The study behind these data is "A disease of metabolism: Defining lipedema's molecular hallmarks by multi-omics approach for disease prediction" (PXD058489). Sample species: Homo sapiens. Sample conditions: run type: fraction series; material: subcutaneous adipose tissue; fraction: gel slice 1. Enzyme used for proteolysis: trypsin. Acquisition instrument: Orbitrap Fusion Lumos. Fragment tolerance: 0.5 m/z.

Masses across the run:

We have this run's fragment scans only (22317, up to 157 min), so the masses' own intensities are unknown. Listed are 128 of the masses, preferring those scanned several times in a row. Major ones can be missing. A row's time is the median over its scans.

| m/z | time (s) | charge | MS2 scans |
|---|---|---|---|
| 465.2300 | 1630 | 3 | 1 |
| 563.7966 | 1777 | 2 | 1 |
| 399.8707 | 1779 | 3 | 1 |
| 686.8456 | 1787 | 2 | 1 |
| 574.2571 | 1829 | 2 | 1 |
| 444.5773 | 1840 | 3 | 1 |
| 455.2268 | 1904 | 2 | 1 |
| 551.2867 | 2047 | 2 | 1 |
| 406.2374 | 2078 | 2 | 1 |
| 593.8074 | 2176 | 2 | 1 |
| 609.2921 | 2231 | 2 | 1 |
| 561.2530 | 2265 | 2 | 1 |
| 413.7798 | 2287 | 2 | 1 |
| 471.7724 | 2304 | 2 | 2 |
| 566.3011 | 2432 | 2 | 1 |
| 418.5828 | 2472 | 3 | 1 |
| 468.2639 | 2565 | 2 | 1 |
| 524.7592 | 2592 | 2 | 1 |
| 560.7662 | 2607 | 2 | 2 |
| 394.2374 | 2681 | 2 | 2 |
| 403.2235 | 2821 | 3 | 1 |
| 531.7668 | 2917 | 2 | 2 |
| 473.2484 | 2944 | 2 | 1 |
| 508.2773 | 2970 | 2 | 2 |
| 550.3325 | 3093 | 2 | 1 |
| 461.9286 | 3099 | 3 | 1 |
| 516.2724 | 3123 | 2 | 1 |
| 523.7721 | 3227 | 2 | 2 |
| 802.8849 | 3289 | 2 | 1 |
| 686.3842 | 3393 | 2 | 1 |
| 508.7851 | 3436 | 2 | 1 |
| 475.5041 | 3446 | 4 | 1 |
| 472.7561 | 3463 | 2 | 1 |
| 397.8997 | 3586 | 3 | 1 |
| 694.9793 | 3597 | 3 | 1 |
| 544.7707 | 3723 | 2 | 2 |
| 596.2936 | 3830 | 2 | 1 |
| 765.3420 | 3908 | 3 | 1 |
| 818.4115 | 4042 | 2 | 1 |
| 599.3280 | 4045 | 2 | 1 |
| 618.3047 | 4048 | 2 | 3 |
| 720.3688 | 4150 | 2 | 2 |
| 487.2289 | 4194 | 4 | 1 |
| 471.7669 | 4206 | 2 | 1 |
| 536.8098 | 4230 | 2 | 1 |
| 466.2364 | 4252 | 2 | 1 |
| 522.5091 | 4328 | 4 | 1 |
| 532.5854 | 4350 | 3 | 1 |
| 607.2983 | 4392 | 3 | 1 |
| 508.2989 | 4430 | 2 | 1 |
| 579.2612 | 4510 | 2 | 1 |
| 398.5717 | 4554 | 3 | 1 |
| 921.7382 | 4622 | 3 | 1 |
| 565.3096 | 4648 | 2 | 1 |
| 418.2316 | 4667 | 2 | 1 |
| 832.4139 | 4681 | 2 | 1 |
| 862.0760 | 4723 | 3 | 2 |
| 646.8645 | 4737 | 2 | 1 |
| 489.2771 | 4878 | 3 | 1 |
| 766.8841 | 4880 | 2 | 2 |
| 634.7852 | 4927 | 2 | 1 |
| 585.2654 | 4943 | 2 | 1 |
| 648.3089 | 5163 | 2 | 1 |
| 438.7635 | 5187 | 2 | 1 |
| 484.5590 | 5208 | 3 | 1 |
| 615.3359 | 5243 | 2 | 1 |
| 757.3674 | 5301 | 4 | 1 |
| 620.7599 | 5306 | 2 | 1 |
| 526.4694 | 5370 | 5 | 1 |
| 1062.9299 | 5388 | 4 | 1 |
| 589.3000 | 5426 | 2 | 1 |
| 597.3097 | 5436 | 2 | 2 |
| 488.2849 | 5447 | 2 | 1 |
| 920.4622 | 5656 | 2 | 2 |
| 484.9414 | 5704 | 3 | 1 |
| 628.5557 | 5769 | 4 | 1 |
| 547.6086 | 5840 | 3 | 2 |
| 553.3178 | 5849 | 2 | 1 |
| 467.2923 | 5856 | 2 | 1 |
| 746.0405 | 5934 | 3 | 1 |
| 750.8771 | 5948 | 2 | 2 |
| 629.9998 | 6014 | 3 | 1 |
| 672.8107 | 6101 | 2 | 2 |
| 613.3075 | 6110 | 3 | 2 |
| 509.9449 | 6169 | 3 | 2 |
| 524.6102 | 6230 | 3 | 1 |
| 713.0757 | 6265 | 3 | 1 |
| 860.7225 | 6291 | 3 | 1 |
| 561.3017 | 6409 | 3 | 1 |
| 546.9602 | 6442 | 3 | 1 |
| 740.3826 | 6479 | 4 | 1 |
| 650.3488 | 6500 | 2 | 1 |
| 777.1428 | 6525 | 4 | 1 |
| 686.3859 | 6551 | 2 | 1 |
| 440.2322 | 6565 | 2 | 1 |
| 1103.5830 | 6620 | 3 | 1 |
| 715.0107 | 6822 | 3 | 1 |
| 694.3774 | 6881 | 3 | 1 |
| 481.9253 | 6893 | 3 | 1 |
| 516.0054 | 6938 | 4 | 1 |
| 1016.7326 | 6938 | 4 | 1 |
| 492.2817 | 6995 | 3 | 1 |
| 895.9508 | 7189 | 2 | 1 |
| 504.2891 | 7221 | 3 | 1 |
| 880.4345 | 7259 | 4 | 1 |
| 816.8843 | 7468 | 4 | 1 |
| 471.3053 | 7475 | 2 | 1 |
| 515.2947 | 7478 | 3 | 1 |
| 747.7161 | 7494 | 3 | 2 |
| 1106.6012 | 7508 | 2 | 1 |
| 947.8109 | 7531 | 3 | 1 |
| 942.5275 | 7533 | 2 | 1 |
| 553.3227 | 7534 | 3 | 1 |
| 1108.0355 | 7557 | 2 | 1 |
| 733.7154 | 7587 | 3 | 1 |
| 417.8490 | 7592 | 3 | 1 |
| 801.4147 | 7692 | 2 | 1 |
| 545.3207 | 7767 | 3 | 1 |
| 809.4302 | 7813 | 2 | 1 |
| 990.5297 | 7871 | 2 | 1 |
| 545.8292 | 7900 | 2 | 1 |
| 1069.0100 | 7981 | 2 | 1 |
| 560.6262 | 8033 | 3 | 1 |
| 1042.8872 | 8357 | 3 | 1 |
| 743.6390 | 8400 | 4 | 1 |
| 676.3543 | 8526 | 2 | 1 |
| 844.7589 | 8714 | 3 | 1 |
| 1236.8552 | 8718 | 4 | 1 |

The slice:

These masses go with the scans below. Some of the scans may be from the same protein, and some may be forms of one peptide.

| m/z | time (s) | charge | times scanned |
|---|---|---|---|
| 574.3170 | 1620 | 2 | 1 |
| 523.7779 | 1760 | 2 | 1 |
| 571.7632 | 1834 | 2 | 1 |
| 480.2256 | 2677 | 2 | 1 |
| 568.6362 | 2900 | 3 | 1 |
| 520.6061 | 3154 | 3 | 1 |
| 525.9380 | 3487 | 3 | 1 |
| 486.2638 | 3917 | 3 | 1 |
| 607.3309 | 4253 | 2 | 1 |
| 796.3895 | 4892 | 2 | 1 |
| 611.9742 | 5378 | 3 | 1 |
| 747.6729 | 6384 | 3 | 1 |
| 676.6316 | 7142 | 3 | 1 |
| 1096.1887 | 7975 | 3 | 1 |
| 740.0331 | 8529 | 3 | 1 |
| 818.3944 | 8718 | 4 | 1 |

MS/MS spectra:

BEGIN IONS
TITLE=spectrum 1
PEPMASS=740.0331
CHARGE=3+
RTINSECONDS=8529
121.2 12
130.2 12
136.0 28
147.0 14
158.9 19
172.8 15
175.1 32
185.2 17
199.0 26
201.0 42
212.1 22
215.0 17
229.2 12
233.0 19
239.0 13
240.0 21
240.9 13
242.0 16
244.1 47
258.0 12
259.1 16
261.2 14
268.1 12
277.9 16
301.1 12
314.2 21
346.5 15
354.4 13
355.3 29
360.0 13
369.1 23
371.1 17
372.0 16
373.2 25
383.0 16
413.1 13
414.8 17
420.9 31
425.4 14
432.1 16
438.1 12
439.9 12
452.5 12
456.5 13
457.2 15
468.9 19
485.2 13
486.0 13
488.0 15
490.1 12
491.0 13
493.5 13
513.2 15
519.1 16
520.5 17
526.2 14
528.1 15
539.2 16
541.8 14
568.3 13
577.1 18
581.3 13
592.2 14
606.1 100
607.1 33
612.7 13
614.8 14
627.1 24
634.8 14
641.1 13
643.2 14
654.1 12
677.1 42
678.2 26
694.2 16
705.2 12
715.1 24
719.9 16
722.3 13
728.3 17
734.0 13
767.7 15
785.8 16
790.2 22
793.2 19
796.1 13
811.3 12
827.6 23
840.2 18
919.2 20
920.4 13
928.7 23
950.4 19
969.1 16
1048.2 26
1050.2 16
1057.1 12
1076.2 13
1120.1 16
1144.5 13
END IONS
Ions assigned: {"175.1": "y1", "432.1": "y4", "519.1": "y5", "606.1": "y6", "677.1": "y7", "790.2": "y8", "919.2": "y9", "1048.2": "y10", "950.4": "b17^2", "840.2": "b7-NH3", "734.0": "prec-H2O^3", "607.1": "y6+i", "920.4": "y9+i"}
Ranked matches:
1. QADLEK(+43.01)EELAEELASSLSGR (0.90)
Protein: Myosin-11 (MYH11, P35749)

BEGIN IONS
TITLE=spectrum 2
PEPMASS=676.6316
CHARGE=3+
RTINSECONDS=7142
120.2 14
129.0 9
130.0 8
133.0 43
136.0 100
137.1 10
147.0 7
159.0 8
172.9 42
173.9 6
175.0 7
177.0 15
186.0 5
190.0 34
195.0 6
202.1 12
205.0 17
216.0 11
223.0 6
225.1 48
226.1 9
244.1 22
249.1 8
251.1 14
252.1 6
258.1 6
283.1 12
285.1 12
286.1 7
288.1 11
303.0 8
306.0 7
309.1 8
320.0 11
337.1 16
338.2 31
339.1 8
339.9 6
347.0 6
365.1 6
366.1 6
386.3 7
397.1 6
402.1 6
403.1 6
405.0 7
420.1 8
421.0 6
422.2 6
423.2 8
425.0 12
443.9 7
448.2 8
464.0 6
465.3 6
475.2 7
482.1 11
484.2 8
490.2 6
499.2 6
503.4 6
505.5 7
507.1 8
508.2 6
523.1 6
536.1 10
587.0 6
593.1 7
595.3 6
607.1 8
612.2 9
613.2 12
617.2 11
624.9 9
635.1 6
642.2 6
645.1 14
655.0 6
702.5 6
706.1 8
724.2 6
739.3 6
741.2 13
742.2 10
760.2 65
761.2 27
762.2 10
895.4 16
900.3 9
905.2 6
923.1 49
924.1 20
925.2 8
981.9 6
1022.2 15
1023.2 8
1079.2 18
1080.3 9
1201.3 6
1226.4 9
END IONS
Ions assigned: {"133.0": "y1", "190.0": "y2", "337.1": "y3", "587.0": "y5", "225.1": "b2", "338.2": "b3", "425.0": "b4", "482.1": "b5", "645.1": "b6", "760.2": "b7", "923.1": "b8", "1022.2": "b9", "1079.2": "b10", "1226.4": "b11", "172.9": "y2-NH3", "464.0": "b5-H2O", "905.2": "b8-H2O", "617.2": "a6", "895.4": "a8", "320.0": "b3-H2O or y3-NH3", "136.0": "Y immonium", "761.2": "b7+i", "924.1": "b8+i", "1023.2": "b9+i", "1080.3": "b10+i"}
Ranked matches:
1. SHLSGYDYVGFTNSYFGN (0.99)
Protein: Spectrin alpha chain, erythrocytic 1 (SPTA1, P02549)

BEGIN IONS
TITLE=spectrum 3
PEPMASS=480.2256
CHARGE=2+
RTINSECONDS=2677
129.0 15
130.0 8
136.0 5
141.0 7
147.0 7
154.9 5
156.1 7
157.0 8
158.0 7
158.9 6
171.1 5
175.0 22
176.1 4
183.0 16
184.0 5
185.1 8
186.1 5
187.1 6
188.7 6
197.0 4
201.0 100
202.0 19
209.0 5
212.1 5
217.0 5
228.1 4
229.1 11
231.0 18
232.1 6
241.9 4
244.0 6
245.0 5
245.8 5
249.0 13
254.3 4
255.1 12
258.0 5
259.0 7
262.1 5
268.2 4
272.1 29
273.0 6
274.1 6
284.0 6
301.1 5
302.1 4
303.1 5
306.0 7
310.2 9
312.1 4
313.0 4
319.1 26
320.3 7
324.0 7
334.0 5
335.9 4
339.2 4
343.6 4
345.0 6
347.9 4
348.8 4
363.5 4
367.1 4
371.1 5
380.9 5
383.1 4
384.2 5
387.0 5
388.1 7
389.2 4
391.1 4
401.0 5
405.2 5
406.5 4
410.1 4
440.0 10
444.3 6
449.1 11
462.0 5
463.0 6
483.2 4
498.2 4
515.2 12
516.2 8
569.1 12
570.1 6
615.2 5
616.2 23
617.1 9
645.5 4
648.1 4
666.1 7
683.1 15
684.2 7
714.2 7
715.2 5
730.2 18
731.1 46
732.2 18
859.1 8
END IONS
Ions assigned: {"175.0": "y1", "201.0": "b2", "714.2": "b7", "229.1": "y2-NH3", "183.0": "b2-H2O", "312.1": "b3-H2O", "498.2": "b5-H2O"}
Ranked matches:
1. EAEGEPTAR (0.98)
Protein: Ribosomal protein S6 kinase-like 1 (RPS6KL1, Q9Y6S9)

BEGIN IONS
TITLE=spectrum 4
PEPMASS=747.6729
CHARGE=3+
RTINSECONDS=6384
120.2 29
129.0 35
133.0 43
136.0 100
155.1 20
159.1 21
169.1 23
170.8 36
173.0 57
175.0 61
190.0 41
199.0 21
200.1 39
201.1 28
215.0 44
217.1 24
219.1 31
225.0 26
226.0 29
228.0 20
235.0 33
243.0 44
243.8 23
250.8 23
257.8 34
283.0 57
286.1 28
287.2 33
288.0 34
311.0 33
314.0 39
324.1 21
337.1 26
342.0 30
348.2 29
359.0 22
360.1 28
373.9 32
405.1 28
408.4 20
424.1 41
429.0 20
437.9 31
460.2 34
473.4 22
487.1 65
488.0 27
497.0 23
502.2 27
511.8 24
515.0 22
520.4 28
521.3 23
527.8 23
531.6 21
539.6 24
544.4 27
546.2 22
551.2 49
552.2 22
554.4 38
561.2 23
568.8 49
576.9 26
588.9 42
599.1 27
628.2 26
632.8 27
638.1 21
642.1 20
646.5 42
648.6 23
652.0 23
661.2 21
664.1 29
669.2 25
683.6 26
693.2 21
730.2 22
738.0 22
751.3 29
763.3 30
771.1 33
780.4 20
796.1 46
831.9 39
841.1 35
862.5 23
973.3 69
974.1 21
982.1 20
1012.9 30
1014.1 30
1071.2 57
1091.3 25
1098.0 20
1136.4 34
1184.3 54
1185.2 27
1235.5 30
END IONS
Against scan 2, this peptide measures about 213.12 Da heavier. Shared peaks include scan 2's y1, y2 and y3. Moved by the same mass: that scan's b3 to 551.2 (b5 here), b7 to 973.3 (b9 here), b8 to 1136.4 (b10 here), b9 to 1235.5 (b11 here).
Ions assigned: {"133.0": "y1", "190.0": "y2", "337.1": "y3", "551.2": "b5", "348.2": "b7^2", "973.3": "b9", "487.1": "b9^2", "1136.4": "b10", "568.8": "b10^2", "1235.5": "b11", "646.5": "b12^2", "771.1": "b14^2", "136.0": "Y immonium", "552.2": "b5+i", "974.1": "b9+i"}
Ranked matches:
1. GRSHLSGYDYVGFTNSYFGN (0.99)
Protein: Spectrin alpha chain, erythrocytic 1 (SPTA1, P02549)

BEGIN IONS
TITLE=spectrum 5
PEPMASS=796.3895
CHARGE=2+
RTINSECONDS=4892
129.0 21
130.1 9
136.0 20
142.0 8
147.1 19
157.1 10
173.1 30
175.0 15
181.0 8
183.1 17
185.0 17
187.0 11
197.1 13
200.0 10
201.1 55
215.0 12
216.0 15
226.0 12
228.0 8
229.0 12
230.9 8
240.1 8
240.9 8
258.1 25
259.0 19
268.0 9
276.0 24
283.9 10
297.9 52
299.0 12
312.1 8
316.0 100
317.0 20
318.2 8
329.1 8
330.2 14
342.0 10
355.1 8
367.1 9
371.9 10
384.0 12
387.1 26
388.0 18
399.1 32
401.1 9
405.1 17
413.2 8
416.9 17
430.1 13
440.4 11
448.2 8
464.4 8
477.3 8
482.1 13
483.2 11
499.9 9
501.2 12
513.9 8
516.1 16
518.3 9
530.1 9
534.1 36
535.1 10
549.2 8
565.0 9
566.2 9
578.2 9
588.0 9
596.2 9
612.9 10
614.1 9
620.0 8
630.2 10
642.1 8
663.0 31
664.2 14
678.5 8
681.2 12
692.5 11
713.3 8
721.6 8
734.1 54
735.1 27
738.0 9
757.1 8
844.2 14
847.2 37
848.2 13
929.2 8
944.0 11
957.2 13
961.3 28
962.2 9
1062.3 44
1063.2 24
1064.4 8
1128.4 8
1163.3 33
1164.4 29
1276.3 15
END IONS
Ions assigned: {"147.1": "y1", "276.0": "y2", "405.1": "y3", "534.1": "y4", "663.0": "y5", "734.1": "y6", "847.2": "y7", "961.3": "y8", "1062.3": "y9", "1163.3": "y10", "1276.3": "y11", "201.1": "b2", "316.0": "b3", "530.1": "b5", "929.2": "b9", "129.0": "y1-H2O", "387.1": "y3-H2O", "516.1": "y4-H2O", "183.1": "b2-H2O", "297.9": "b3-H2O", "173.1": "a2", "401.1": "a4", "535.1": "y4+i", "664.2": "y5+i", "735.1": "y6+i", "848.2": "y7+i", "962.2": "y8+i", "1063.2": "y9+i", "1164.4": "y10+i"}
Ranked matches:
1. ISDLTTNLAEEEEK (0.99)
Protein: Myosin-11 (MYH11, P35749)

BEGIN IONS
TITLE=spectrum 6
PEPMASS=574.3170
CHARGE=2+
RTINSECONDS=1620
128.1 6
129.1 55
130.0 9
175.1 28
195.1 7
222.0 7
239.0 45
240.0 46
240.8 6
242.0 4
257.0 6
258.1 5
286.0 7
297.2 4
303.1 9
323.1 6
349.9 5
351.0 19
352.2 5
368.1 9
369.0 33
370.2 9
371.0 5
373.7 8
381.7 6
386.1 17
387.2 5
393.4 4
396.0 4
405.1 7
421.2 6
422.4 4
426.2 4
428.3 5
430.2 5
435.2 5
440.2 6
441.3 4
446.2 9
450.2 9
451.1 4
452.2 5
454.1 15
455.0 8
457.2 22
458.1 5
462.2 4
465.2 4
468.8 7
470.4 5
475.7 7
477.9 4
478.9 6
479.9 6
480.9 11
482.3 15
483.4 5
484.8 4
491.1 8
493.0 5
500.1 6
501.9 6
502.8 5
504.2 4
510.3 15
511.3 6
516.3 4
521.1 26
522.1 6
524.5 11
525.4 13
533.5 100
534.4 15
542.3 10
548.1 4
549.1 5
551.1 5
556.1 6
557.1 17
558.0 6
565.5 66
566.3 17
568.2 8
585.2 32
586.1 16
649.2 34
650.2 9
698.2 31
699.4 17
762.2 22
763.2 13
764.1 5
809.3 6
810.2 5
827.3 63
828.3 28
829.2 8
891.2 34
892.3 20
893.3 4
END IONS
Ions assigned: {"175.1": "y1", "303.1": "y2", "450.2": "y3", "521.1": "y4", "649.2": "y5", "762.2": "y6", "891.2": "y7", "446.2": "y7^2", "510.3": "y8^2", "257.0": "b2", "386.1": "b3", "698.2": "b6", "286.0": "y2-NH3", "504.2": "y4-NH3", "239.0": "b2-H2O", "240.0": "b2-NH3", "368.1": "b3-H2O", "369.0": "b3-NH3", "827.3": "b7-H2O", "565.5": "prec-H2O^2", "387.2": "b3+i", "522.1": "y4+i", "650.2": "y5+i", "699.4": "b6+i", "763.2": "y6+i", "892.3": "y7+i"}
Ranked matches:
1. QKEIQAM(+15.99)KR (0.99)
Protein: Spectrin alpha chain, erythrocytic 1 (SPTA1, P02549)

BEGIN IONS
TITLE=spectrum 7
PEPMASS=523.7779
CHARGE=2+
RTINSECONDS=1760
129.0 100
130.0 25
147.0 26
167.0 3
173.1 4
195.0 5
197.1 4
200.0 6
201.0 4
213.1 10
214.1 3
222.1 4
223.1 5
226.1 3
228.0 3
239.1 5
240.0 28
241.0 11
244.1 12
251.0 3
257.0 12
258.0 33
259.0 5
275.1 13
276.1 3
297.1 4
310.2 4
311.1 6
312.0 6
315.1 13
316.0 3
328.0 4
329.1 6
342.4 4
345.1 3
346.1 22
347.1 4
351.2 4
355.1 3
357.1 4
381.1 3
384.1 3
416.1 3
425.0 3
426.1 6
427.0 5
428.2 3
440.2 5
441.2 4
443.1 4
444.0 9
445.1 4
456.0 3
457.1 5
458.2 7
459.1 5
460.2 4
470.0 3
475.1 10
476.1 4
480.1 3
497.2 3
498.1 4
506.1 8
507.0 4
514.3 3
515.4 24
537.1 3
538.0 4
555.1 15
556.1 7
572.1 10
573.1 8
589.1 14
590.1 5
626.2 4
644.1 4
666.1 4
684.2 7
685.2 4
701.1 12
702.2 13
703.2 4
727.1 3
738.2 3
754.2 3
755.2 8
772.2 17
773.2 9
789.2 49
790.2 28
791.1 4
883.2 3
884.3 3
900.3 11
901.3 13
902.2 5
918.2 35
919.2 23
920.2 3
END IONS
Ions assigned: {"147.0": "y1", "275.1": "y2", "346.1": "y3", "475.1": "y4", "589.1": "y5", "702.2": "y6", "789.2": "y7", "918.2": "y8", "258.0": "b2", "345.1": "b3", "572.1": "b5", "701.1": "b6", "772.2": "b7", "900.3": "b8", "129.0": "y1-H2O", "257.0": "y2-H2O", "457.1": "y4-H2O", "901.3": "y8-NH3", "240.0": "b2-H2O", "440.2": "b4-H2O", "555.1": "b5-NH3", "754.2": "b7-H2O", "755.2": "b7-NH3", "883.2": "b8-NH3", "476.1": "y4+i", "556.1": "b5-NH3+i", "590.1": "y5+i", "703.2": "y6+i", "773.2": "b7+i", "790.2": "y7+i", "902.2": "y8-NH3+i", "919.2": "y8+i"}
Ranked matches:
1. KESLNEAQK (0.99)
Protein: Spectrin alpha chain, erythrocytic 1 (SPTA1, P02549)

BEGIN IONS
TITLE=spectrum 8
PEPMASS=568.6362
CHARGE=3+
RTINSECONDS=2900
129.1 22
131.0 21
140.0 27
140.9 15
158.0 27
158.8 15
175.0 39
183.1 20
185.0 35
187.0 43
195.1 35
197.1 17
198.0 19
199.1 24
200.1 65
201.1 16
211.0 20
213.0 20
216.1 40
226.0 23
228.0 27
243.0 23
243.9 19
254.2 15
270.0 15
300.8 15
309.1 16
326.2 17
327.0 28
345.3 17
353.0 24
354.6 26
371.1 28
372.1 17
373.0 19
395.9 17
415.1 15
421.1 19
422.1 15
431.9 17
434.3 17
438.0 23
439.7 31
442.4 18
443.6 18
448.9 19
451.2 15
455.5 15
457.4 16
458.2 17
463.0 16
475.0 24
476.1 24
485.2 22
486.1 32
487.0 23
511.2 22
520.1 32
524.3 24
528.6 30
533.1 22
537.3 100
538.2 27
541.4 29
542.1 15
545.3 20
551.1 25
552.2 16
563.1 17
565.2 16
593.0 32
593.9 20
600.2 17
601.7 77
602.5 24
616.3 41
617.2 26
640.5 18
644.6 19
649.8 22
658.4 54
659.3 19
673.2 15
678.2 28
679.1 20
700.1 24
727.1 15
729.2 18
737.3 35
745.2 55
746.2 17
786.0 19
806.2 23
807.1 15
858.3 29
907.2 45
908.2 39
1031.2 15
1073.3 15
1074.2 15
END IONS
Ions assigned: {"216.1": "y3^2", "545.3": "y4", "616.3": "y5", "745.2": "y6", "858.3": "y7", "537.3": "y9^2", "601.7": "y10^2", "658.4": "y11^2", "737.3": "y13^2", "520.1": "b14^3", "213.0": "b2-H2O", "746.2": "y6+i"}
Ranked matches:
1. ETGTLESQLEANKRK (0.99)
Protein: Spectrin alpha chain, erythrocytic 1 (SPTA1, P02549)

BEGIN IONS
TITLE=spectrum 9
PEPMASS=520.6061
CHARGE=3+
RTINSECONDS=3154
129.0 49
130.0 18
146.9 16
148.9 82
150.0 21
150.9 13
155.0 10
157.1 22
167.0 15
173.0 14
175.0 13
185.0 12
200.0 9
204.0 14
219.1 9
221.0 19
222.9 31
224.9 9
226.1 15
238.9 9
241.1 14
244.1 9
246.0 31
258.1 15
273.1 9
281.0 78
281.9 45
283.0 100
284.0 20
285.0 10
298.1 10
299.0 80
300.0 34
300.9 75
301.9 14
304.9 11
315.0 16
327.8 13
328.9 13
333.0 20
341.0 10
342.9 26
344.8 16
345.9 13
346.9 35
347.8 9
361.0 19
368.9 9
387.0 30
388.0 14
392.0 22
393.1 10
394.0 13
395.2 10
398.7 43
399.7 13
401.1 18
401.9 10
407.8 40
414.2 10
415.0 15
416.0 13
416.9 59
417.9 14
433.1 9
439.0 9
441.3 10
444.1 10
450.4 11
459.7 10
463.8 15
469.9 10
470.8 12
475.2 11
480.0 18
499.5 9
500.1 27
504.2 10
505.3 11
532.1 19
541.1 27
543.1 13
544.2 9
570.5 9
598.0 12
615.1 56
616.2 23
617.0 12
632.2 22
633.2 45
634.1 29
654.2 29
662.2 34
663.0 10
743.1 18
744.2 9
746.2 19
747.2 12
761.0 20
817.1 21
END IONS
Ions assigned: {"146.9": "y1", "204.0": "y2", "333.0": "y3", "532.1": "y5", "633.2": "y6", "746.2": "y7", "387.0": "b3", "500.1": "b4", "615.1": "b5", "743.1": "b6", "407.8": "b7^2", "244.1": "a2", "129.0": "a1 or y1-H2O", "616.2": "b5+i", "744.2": "b6+i", "747.2": "y7+i"}
Ranked matches:
1. RDDLDKAITAQEGK (0.99)
Protein: Spectrin alpha chain, erythrocytic 1 (SPTA1, P02549)

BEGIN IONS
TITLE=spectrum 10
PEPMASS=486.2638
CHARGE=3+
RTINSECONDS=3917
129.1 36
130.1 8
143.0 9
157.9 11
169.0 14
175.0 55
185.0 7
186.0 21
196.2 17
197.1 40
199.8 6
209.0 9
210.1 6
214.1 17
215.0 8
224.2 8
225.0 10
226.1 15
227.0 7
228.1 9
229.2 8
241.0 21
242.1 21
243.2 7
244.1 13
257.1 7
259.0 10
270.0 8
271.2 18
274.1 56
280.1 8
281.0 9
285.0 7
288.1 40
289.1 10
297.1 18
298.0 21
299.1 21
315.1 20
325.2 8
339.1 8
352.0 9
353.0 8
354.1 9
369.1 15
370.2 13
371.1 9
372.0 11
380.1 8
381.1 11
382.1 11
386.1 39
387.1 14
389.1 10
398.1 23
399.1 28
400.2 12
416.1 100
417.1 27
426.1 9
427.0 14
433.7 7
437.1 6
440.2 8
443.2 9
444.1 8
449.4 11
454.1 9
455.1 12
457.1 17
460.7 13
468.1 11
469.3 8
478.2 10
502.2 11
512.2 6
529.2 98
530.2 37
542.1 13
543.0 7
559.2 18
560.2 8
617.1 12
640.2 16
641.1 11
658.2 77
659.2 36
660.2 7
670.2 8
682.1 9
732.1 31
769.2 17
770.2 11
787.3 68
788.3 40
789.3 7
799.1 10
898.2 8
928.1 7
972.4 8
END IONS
Ions assigned: {"175.0": "y1", "288.1": "y2", "416.1": "y3", "529.2": "y4", "658.2": "y5", "787.3": "y6", "972.4": "y8", "244.1": "b2", "315.1": "b3", "386.1": "b4", "542.1": "b6", "670.2": "b7", "398.1": "y3-H2O", "399.1": "y3-NH3", "640.2": "y5-H2O", "298.0": "b3-NH3", "369.1": "b4-NH3", "468.1": "b5-NH3", "157.9": "b3^2 or y1-NH3", "387.1": "b4+i", "417.1": "y3+i", "530.2": "y4+i", "659.2": "y5+i", "788.3": "y6+i"}
Ranked matches:
1. DKAAVGQEEIQLR (0.99)
Protein: Spectrin alpha chain, erythrocytic 1 (SPTA1, P02549)

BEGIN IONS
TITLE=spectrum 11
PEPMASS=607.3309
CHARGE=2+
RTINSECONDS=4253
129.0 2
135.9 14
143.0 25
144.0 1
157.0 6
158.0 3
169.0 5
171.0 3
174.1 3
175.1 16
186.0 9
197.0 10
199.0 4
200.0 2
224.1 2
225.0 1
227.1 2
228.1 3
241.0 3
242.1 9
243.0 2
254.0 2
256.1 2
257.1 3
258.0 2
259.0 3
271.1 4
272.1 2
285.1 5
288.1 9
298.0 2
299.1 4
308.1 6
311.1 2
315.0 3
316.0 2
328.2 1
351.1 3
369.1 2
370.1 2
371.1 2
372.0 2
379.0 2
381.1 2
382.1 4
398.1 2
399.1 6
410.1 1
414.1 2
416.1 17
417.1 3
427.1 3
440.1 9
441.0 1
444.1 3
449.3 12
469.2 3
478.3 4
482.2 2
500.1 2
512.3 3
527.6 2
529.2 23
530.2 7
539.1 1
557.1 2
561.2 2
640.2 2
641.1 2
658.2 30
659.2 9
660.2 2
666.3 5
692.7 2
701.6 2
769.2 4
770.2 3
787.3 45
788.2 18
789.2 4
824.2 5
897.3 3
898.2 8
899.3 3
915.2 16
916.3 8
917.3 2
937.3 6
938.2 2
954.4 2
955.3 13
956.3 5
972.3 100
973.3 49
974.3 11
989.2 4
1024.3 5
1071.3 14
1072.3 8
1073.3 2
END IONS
Relative to scan 10, this peptide measures about 243.12 Da lighter. Shared peaks include scan 10's y1, y2, y3, y4, y5, y6 and y8. Moved by the same mass: that scan's b4 to 143.0 (b2 here), b6 to 299.1 (b4 here), b7 to 427.1 (b5 here).
Ions assigned: {"175.1": "y1", "288.1": "y2", "416.1": "y3", "529.2": "y4", "658.2": "y5", "787.3": "y6", "915.2": "y7", "972.3": "y8", "143.0": "b2", "242.1": "b3", "299.1": "b4", "427.1": "b5", "157.0": "y1-H2O", "512.3": "y4-NH3", "640.2": "y5-H2O", "769.2": "y6-H2O", "897.3": "y7-H2O", "449.3": "y7-H2O^2", "955.3": "y8-NH3", "417.1": "y3+i", "530.2": "y4+i", "659.2": "y5+i", "788.2": "y6+i", "916.3": "y7+i", "956.3": "y8-NH3+i", "973.3": "y8+i"}
Ranked matches:
1. AAVGQEEIQLR (0.99)
Protein: Spectrin alpha chain, erythrocytic 1 (SPTA1, P02549)

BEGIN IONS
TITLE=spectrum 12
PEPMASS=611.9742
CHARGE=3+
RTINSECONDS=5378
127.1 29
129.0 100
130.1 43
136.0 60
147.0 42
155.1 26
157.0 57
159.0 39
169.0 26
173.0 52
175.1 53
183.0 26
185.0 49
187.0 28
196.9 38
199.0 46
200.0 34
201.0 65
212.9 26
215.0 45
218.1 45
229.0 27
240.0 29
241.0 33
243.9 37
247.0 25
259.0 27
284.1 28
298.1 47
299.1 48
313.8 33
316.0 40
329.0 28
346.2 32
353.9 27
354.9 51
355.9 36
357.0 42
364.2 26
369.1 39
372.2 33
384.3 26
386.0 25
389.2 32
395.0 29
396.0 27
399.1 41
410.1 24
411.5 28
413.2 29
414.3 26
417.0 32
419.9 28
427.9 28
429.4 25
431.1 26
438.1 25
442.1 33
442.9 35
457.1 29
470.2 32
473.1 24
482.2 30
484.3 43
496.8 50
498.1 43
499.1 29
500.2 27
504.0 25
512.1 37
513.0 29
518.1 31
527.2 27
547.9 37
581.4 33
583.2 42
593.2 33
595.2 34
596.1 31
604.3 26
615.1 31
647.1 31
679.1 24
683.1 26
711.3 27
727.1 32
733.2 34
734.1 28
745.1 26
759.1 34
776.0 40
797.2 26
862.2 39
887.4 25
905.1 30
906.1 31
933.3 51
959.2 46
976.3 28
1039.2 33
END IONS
Compared with scan 5, this peptide measures about 242.14 Da heavier. Recurring here: scan 5's b2, b3 and y1. Shifted by that mass: that scan's y2 to 518.1 (y4 here), y3 to 647.1 (y5 here), y6 to 976.3 (y8 here).
Ions assigned: {"147.0": "y1", "218.1": "y2", "389.2": "y3", "518.1": "y4", "647.1": "y5", "976.3": "y8", "201.0": "b2", "316.0": "b3", "129.0": "y1-H2O", "183.0": "b2-H2O", "173.0": "a2"}
Ranked matches:
1. ISDLTTNLAEEEEK(+43.01)AK (0.90)
Protein: Myosin-11 (MYH11, P35749)

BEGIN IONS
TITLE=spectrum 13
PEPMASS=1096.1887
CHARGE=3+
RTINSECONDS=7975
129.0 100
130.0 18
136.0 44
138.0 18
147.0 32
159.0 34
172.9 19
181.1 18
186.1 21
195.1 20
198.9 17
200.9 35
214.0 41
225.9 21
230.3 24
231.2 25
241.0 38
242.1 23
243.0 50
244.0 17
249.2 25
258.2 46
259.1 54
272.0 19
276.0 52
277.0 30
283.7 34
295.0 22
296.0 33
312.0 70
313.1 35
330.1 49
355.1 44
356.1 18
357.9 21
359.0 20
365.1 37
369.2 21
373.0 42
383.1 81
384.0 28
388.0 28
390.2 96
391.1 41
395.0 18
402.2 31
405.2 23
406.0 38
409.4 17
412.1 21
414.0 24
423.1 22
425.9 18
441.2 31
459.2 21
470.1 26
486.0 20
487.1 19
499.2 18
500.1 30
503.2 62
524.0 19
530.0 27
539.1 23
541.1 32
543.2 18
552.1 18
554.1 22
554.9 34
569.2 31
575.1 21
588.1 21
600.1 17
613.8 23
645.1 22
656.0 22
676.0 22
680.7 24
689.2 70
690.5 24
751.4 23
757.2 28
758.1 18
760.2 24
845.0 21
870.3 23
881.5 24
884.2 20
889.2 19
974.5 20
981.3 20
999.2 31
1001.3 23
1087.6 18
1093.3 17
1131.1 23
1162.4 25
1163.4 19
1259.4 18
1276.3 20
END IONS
Ions assigned: {"147.0": "y1", "276.0": "y2", "390.2": "y3", "503.2": "y4", "689.2": "y5", "760.2": "y6", "889.2": "y7", "1276.3": "y10", "412.1": "b4", "541.1": "b5", "757.2": "b7", "870.3": "b8", "1162.4": "b10", "129.0": "y1-H2O", "1001.3": "y8-NH3", "136.0": "Y immonium", "159.0": "W immonium", "758.1": "b7+i", "1163.4": "b10+i"}
Ranked matches:
1. GLKLEESLEYLQFM(+15.99)QNAEEEEAWINEK (0.99)
Protein: Spectrin alpha chain, erythrocytic 1 (SPTA1, P02549)

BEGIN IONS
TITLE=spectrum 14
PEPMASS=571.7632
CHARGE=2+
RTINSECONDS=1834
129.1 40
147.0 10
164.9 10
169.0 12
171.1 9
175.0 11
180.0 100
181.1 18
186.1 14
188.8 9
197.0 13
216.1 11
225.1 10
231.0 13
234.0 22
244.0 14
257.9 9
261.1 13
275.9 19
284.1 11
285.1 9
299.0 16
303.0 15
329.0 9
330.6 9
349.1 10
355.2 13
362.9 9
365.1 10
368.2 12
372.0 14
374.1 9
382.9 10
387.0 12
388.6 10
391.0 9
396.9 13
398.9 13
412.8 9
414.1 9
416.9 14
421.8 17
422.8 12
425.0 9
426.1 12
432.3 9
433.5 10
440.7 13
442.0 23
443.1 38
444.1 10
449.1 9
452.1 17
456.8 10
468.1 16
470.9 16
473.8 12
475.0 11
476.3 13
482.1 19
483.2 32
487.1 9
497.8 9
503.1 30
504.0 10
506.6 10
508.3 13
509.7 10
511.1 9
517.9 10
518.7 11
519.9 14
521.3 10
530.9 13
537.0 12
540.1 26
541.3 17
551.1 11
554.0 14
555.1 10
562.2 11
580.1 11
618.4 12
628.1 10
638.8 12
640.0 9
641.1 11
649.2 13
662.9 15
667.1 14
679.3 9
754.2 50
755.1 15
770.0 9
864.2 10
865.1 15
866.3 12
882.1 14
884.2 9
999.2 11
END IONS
Ions assigned: {"147.0": "y1", "234.0": "y2", "365.1": "y3", "452.1": "y4", "580.1": "y5", "667.1": "y6", "754.2": "y7", "261.1": "b2", "476.3": "b4", "129.1": "y1-H2O", "755.1": "y7+i"}
Ranked matches:
1. IM(+15.99)QSSQSMSK (0.99)
Protein: Attractin (ATRN, O75882)

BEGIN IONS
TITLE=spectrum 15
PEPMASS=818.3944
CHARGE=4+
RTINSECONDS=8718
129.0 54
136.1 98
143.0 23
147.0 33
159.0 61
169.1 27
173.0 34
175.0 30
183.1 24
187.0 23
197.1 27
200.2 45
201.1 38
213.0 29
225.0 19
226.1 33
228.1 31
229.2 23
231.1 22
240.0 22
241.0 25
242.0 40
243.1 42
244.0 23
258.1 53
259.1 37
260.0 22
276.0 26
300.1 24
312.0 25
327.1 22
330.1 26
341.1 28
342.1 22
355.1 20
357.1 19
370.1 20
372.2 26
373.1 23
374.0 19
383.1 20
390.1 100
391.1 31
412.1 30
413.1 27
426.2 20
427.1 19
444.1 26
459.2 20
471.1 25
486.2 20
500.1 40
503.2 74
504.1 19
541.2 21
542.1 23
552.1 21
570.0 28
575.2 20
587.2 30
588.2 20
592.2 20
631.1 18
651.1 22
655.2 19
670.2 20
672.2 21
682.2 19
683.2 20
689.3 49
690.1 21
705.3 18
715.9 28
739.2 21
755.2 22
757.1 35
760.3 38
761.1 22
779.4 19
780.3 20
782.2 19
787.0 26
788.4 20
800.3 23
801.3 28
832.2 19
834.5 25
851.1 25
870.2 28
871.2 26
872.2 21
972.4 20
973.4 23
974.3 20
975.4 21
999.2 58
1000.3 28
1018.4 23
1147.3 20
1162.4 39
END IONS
Against scan 13, this peptide measures about 16.00 Da lighter. Recurring here: scan 13's b7, b10, y1, y2, y3, y4, y5 and y6.
Ions assigned: {"147.0": "y1", "276.0": "y2", "390.1": "y3", "503.2": "y4", "689.3": "y5", "760.3": "y6", "1018.4": "y8", "1147.3": "y9", "412.1": "b4", "541.2": "b5", "670.2": "b6", "757.1": "b7", "500.1": "b9^2", "1162.4": "b10", "129.0": "y1-H2O", "143.0": "a2", "136.1": "Y immonium", "159.0": "W immonium", "391.1": "y3+i", "504.1": "y4+i", "761.1": "y6+i"}
Ranked matches:
1. GLKLEESLEYLQFMQNAEEEEAWINEK (0.99)
Protein: Spectrin alpha chain, erythrocytic 1 (SPTA1, P02549)

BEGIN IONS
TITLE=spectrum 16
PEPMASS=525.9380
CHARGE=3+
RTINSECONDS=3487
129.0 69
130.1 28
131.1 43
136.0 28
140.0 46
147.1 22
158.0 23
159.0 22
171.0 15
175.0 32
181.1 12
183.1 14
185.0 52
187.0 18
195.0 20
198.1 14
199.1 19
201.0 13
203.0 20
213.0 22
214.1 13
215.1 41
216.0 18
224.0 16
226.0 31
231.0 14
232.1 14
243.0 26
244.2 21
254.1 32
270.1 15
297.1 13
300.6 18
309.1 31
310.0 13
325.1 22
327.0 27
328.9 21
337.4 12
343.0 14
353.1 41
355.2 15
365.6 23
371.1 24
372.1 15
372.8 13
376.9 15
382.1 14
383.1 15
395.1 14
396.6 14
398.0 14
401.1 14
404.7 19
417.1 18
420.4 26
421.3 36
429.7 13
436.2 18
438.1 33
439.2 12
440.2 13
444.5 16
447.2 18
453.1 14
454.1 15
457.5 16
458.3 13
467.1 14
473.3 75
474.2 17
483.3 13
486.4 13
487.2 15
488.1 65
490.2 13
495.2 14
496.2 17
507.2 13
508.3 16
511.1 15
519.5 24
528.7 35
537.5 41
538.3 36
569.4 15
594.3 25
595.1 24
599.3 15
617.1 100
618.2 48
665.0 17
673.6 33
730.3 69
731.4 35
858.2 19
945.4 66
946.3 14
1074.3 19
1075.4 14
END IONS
Against scan 8, the neutral mass is about 128.09 Da lighter. Moved by the same mass, divided by the ion's charge: scan 8's y4 to 417.1 (y3 here), y5 to 488.1 (y4 here), y6 to 617.1 (y5 here), y7 to 730.3 (y6 here), y9^2 to 473.3 (y8^2 here).
Ions assigned: {"175.0": "y1", "417.1": "y3", "488.1": "y4", "617.1": "y5", "309.1": "y5^2", "730.3": "y6", "429.7": "y7^2", "945.4": "y8", "473.3": "y8^2", "537.5": "y9^2", "594.3": "y10^2", "673.6": "y12^2", "231.0": "b2", "158.0": "y1-NH3", "213.0": "b2-H2O", "203.0": "a2", "618.2": "y5+i", "731.4": "y6+i", "946.3": "y8+i"}
Ranked matches:
1. ETGTLESQLEANKR (0.99)
Protein: Spectrin alpha chain, erythrocytic 1 (SPTA1, P02549)

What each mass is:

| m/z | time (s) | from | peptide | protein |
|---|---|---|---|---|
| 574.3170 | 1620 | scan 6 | QKEIQAM(+15.99)KR | SPTA1 |
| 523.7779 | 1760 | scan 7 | KESLNEAQK | SPTA1 |
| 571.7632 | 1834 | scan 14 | IM(+15.99)QSSQSMSK | ATRN |
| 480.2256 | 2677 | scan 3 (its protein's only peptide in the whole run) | EAEGEPTAR | RPS6KL1 (rests on one peptide) |
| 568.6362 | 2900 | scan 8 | ETGTLESQLEANKRK | SPTA1 |
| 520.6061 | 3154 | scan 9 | RDDLDKAITAQEGK | SPTA1 |
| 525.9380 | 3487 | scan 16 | ETGTLESQLEANKR | SPTA1 |
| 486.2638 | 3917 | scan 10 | DKAAVGQEEIQLR | SPTA1 |
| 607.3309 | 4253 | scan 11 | AAVGQEEIQLR | SPTA1 |
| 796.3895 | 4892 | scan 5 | ISDLTTNLAEEEEK | MYH11 |
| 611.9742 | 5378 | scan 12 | ISDLTTNLAEEEEK(+43.01)AK | MYH11 |
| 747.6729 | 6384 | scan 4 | GRSHLSGYDYVGFTNSYFGN | SPTA1 |
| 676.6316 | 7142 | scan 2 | SHLSGYDYVGFTNSYFGN | SPTA1 |
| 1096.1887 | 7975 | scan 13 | GLKLEESLEYLQFM(+15.99)QNAEEEEAWINEK | SPTA1 |
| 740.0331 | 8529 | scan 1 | QADLEK(+43.01)EELAEELASSLSGR | MYH11 |
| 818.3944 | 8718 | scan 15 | GLKLEESLEYLQFMQNAEEEEAWINEK | SPTA1 |

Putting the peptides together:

- Scans 1, 5 and 12: 3 peptides of Myosin-11 (MYH11, P35749). These scans cover residues 1008-1023 and 1705-1724 of its 1972 residues.
- Scans 2, 4, 6, 7, 8, 9, 10, 11, 13, 15 and 16: 10 peptides of Spectrin alpha chain, erythrocytic 1 (SPTA1, P02549). These scans cover residues 1282-1290, 1436-1449, 1781-1793, 1812-1838, 2188-2211 and 2400-2419 of its 2419 residues.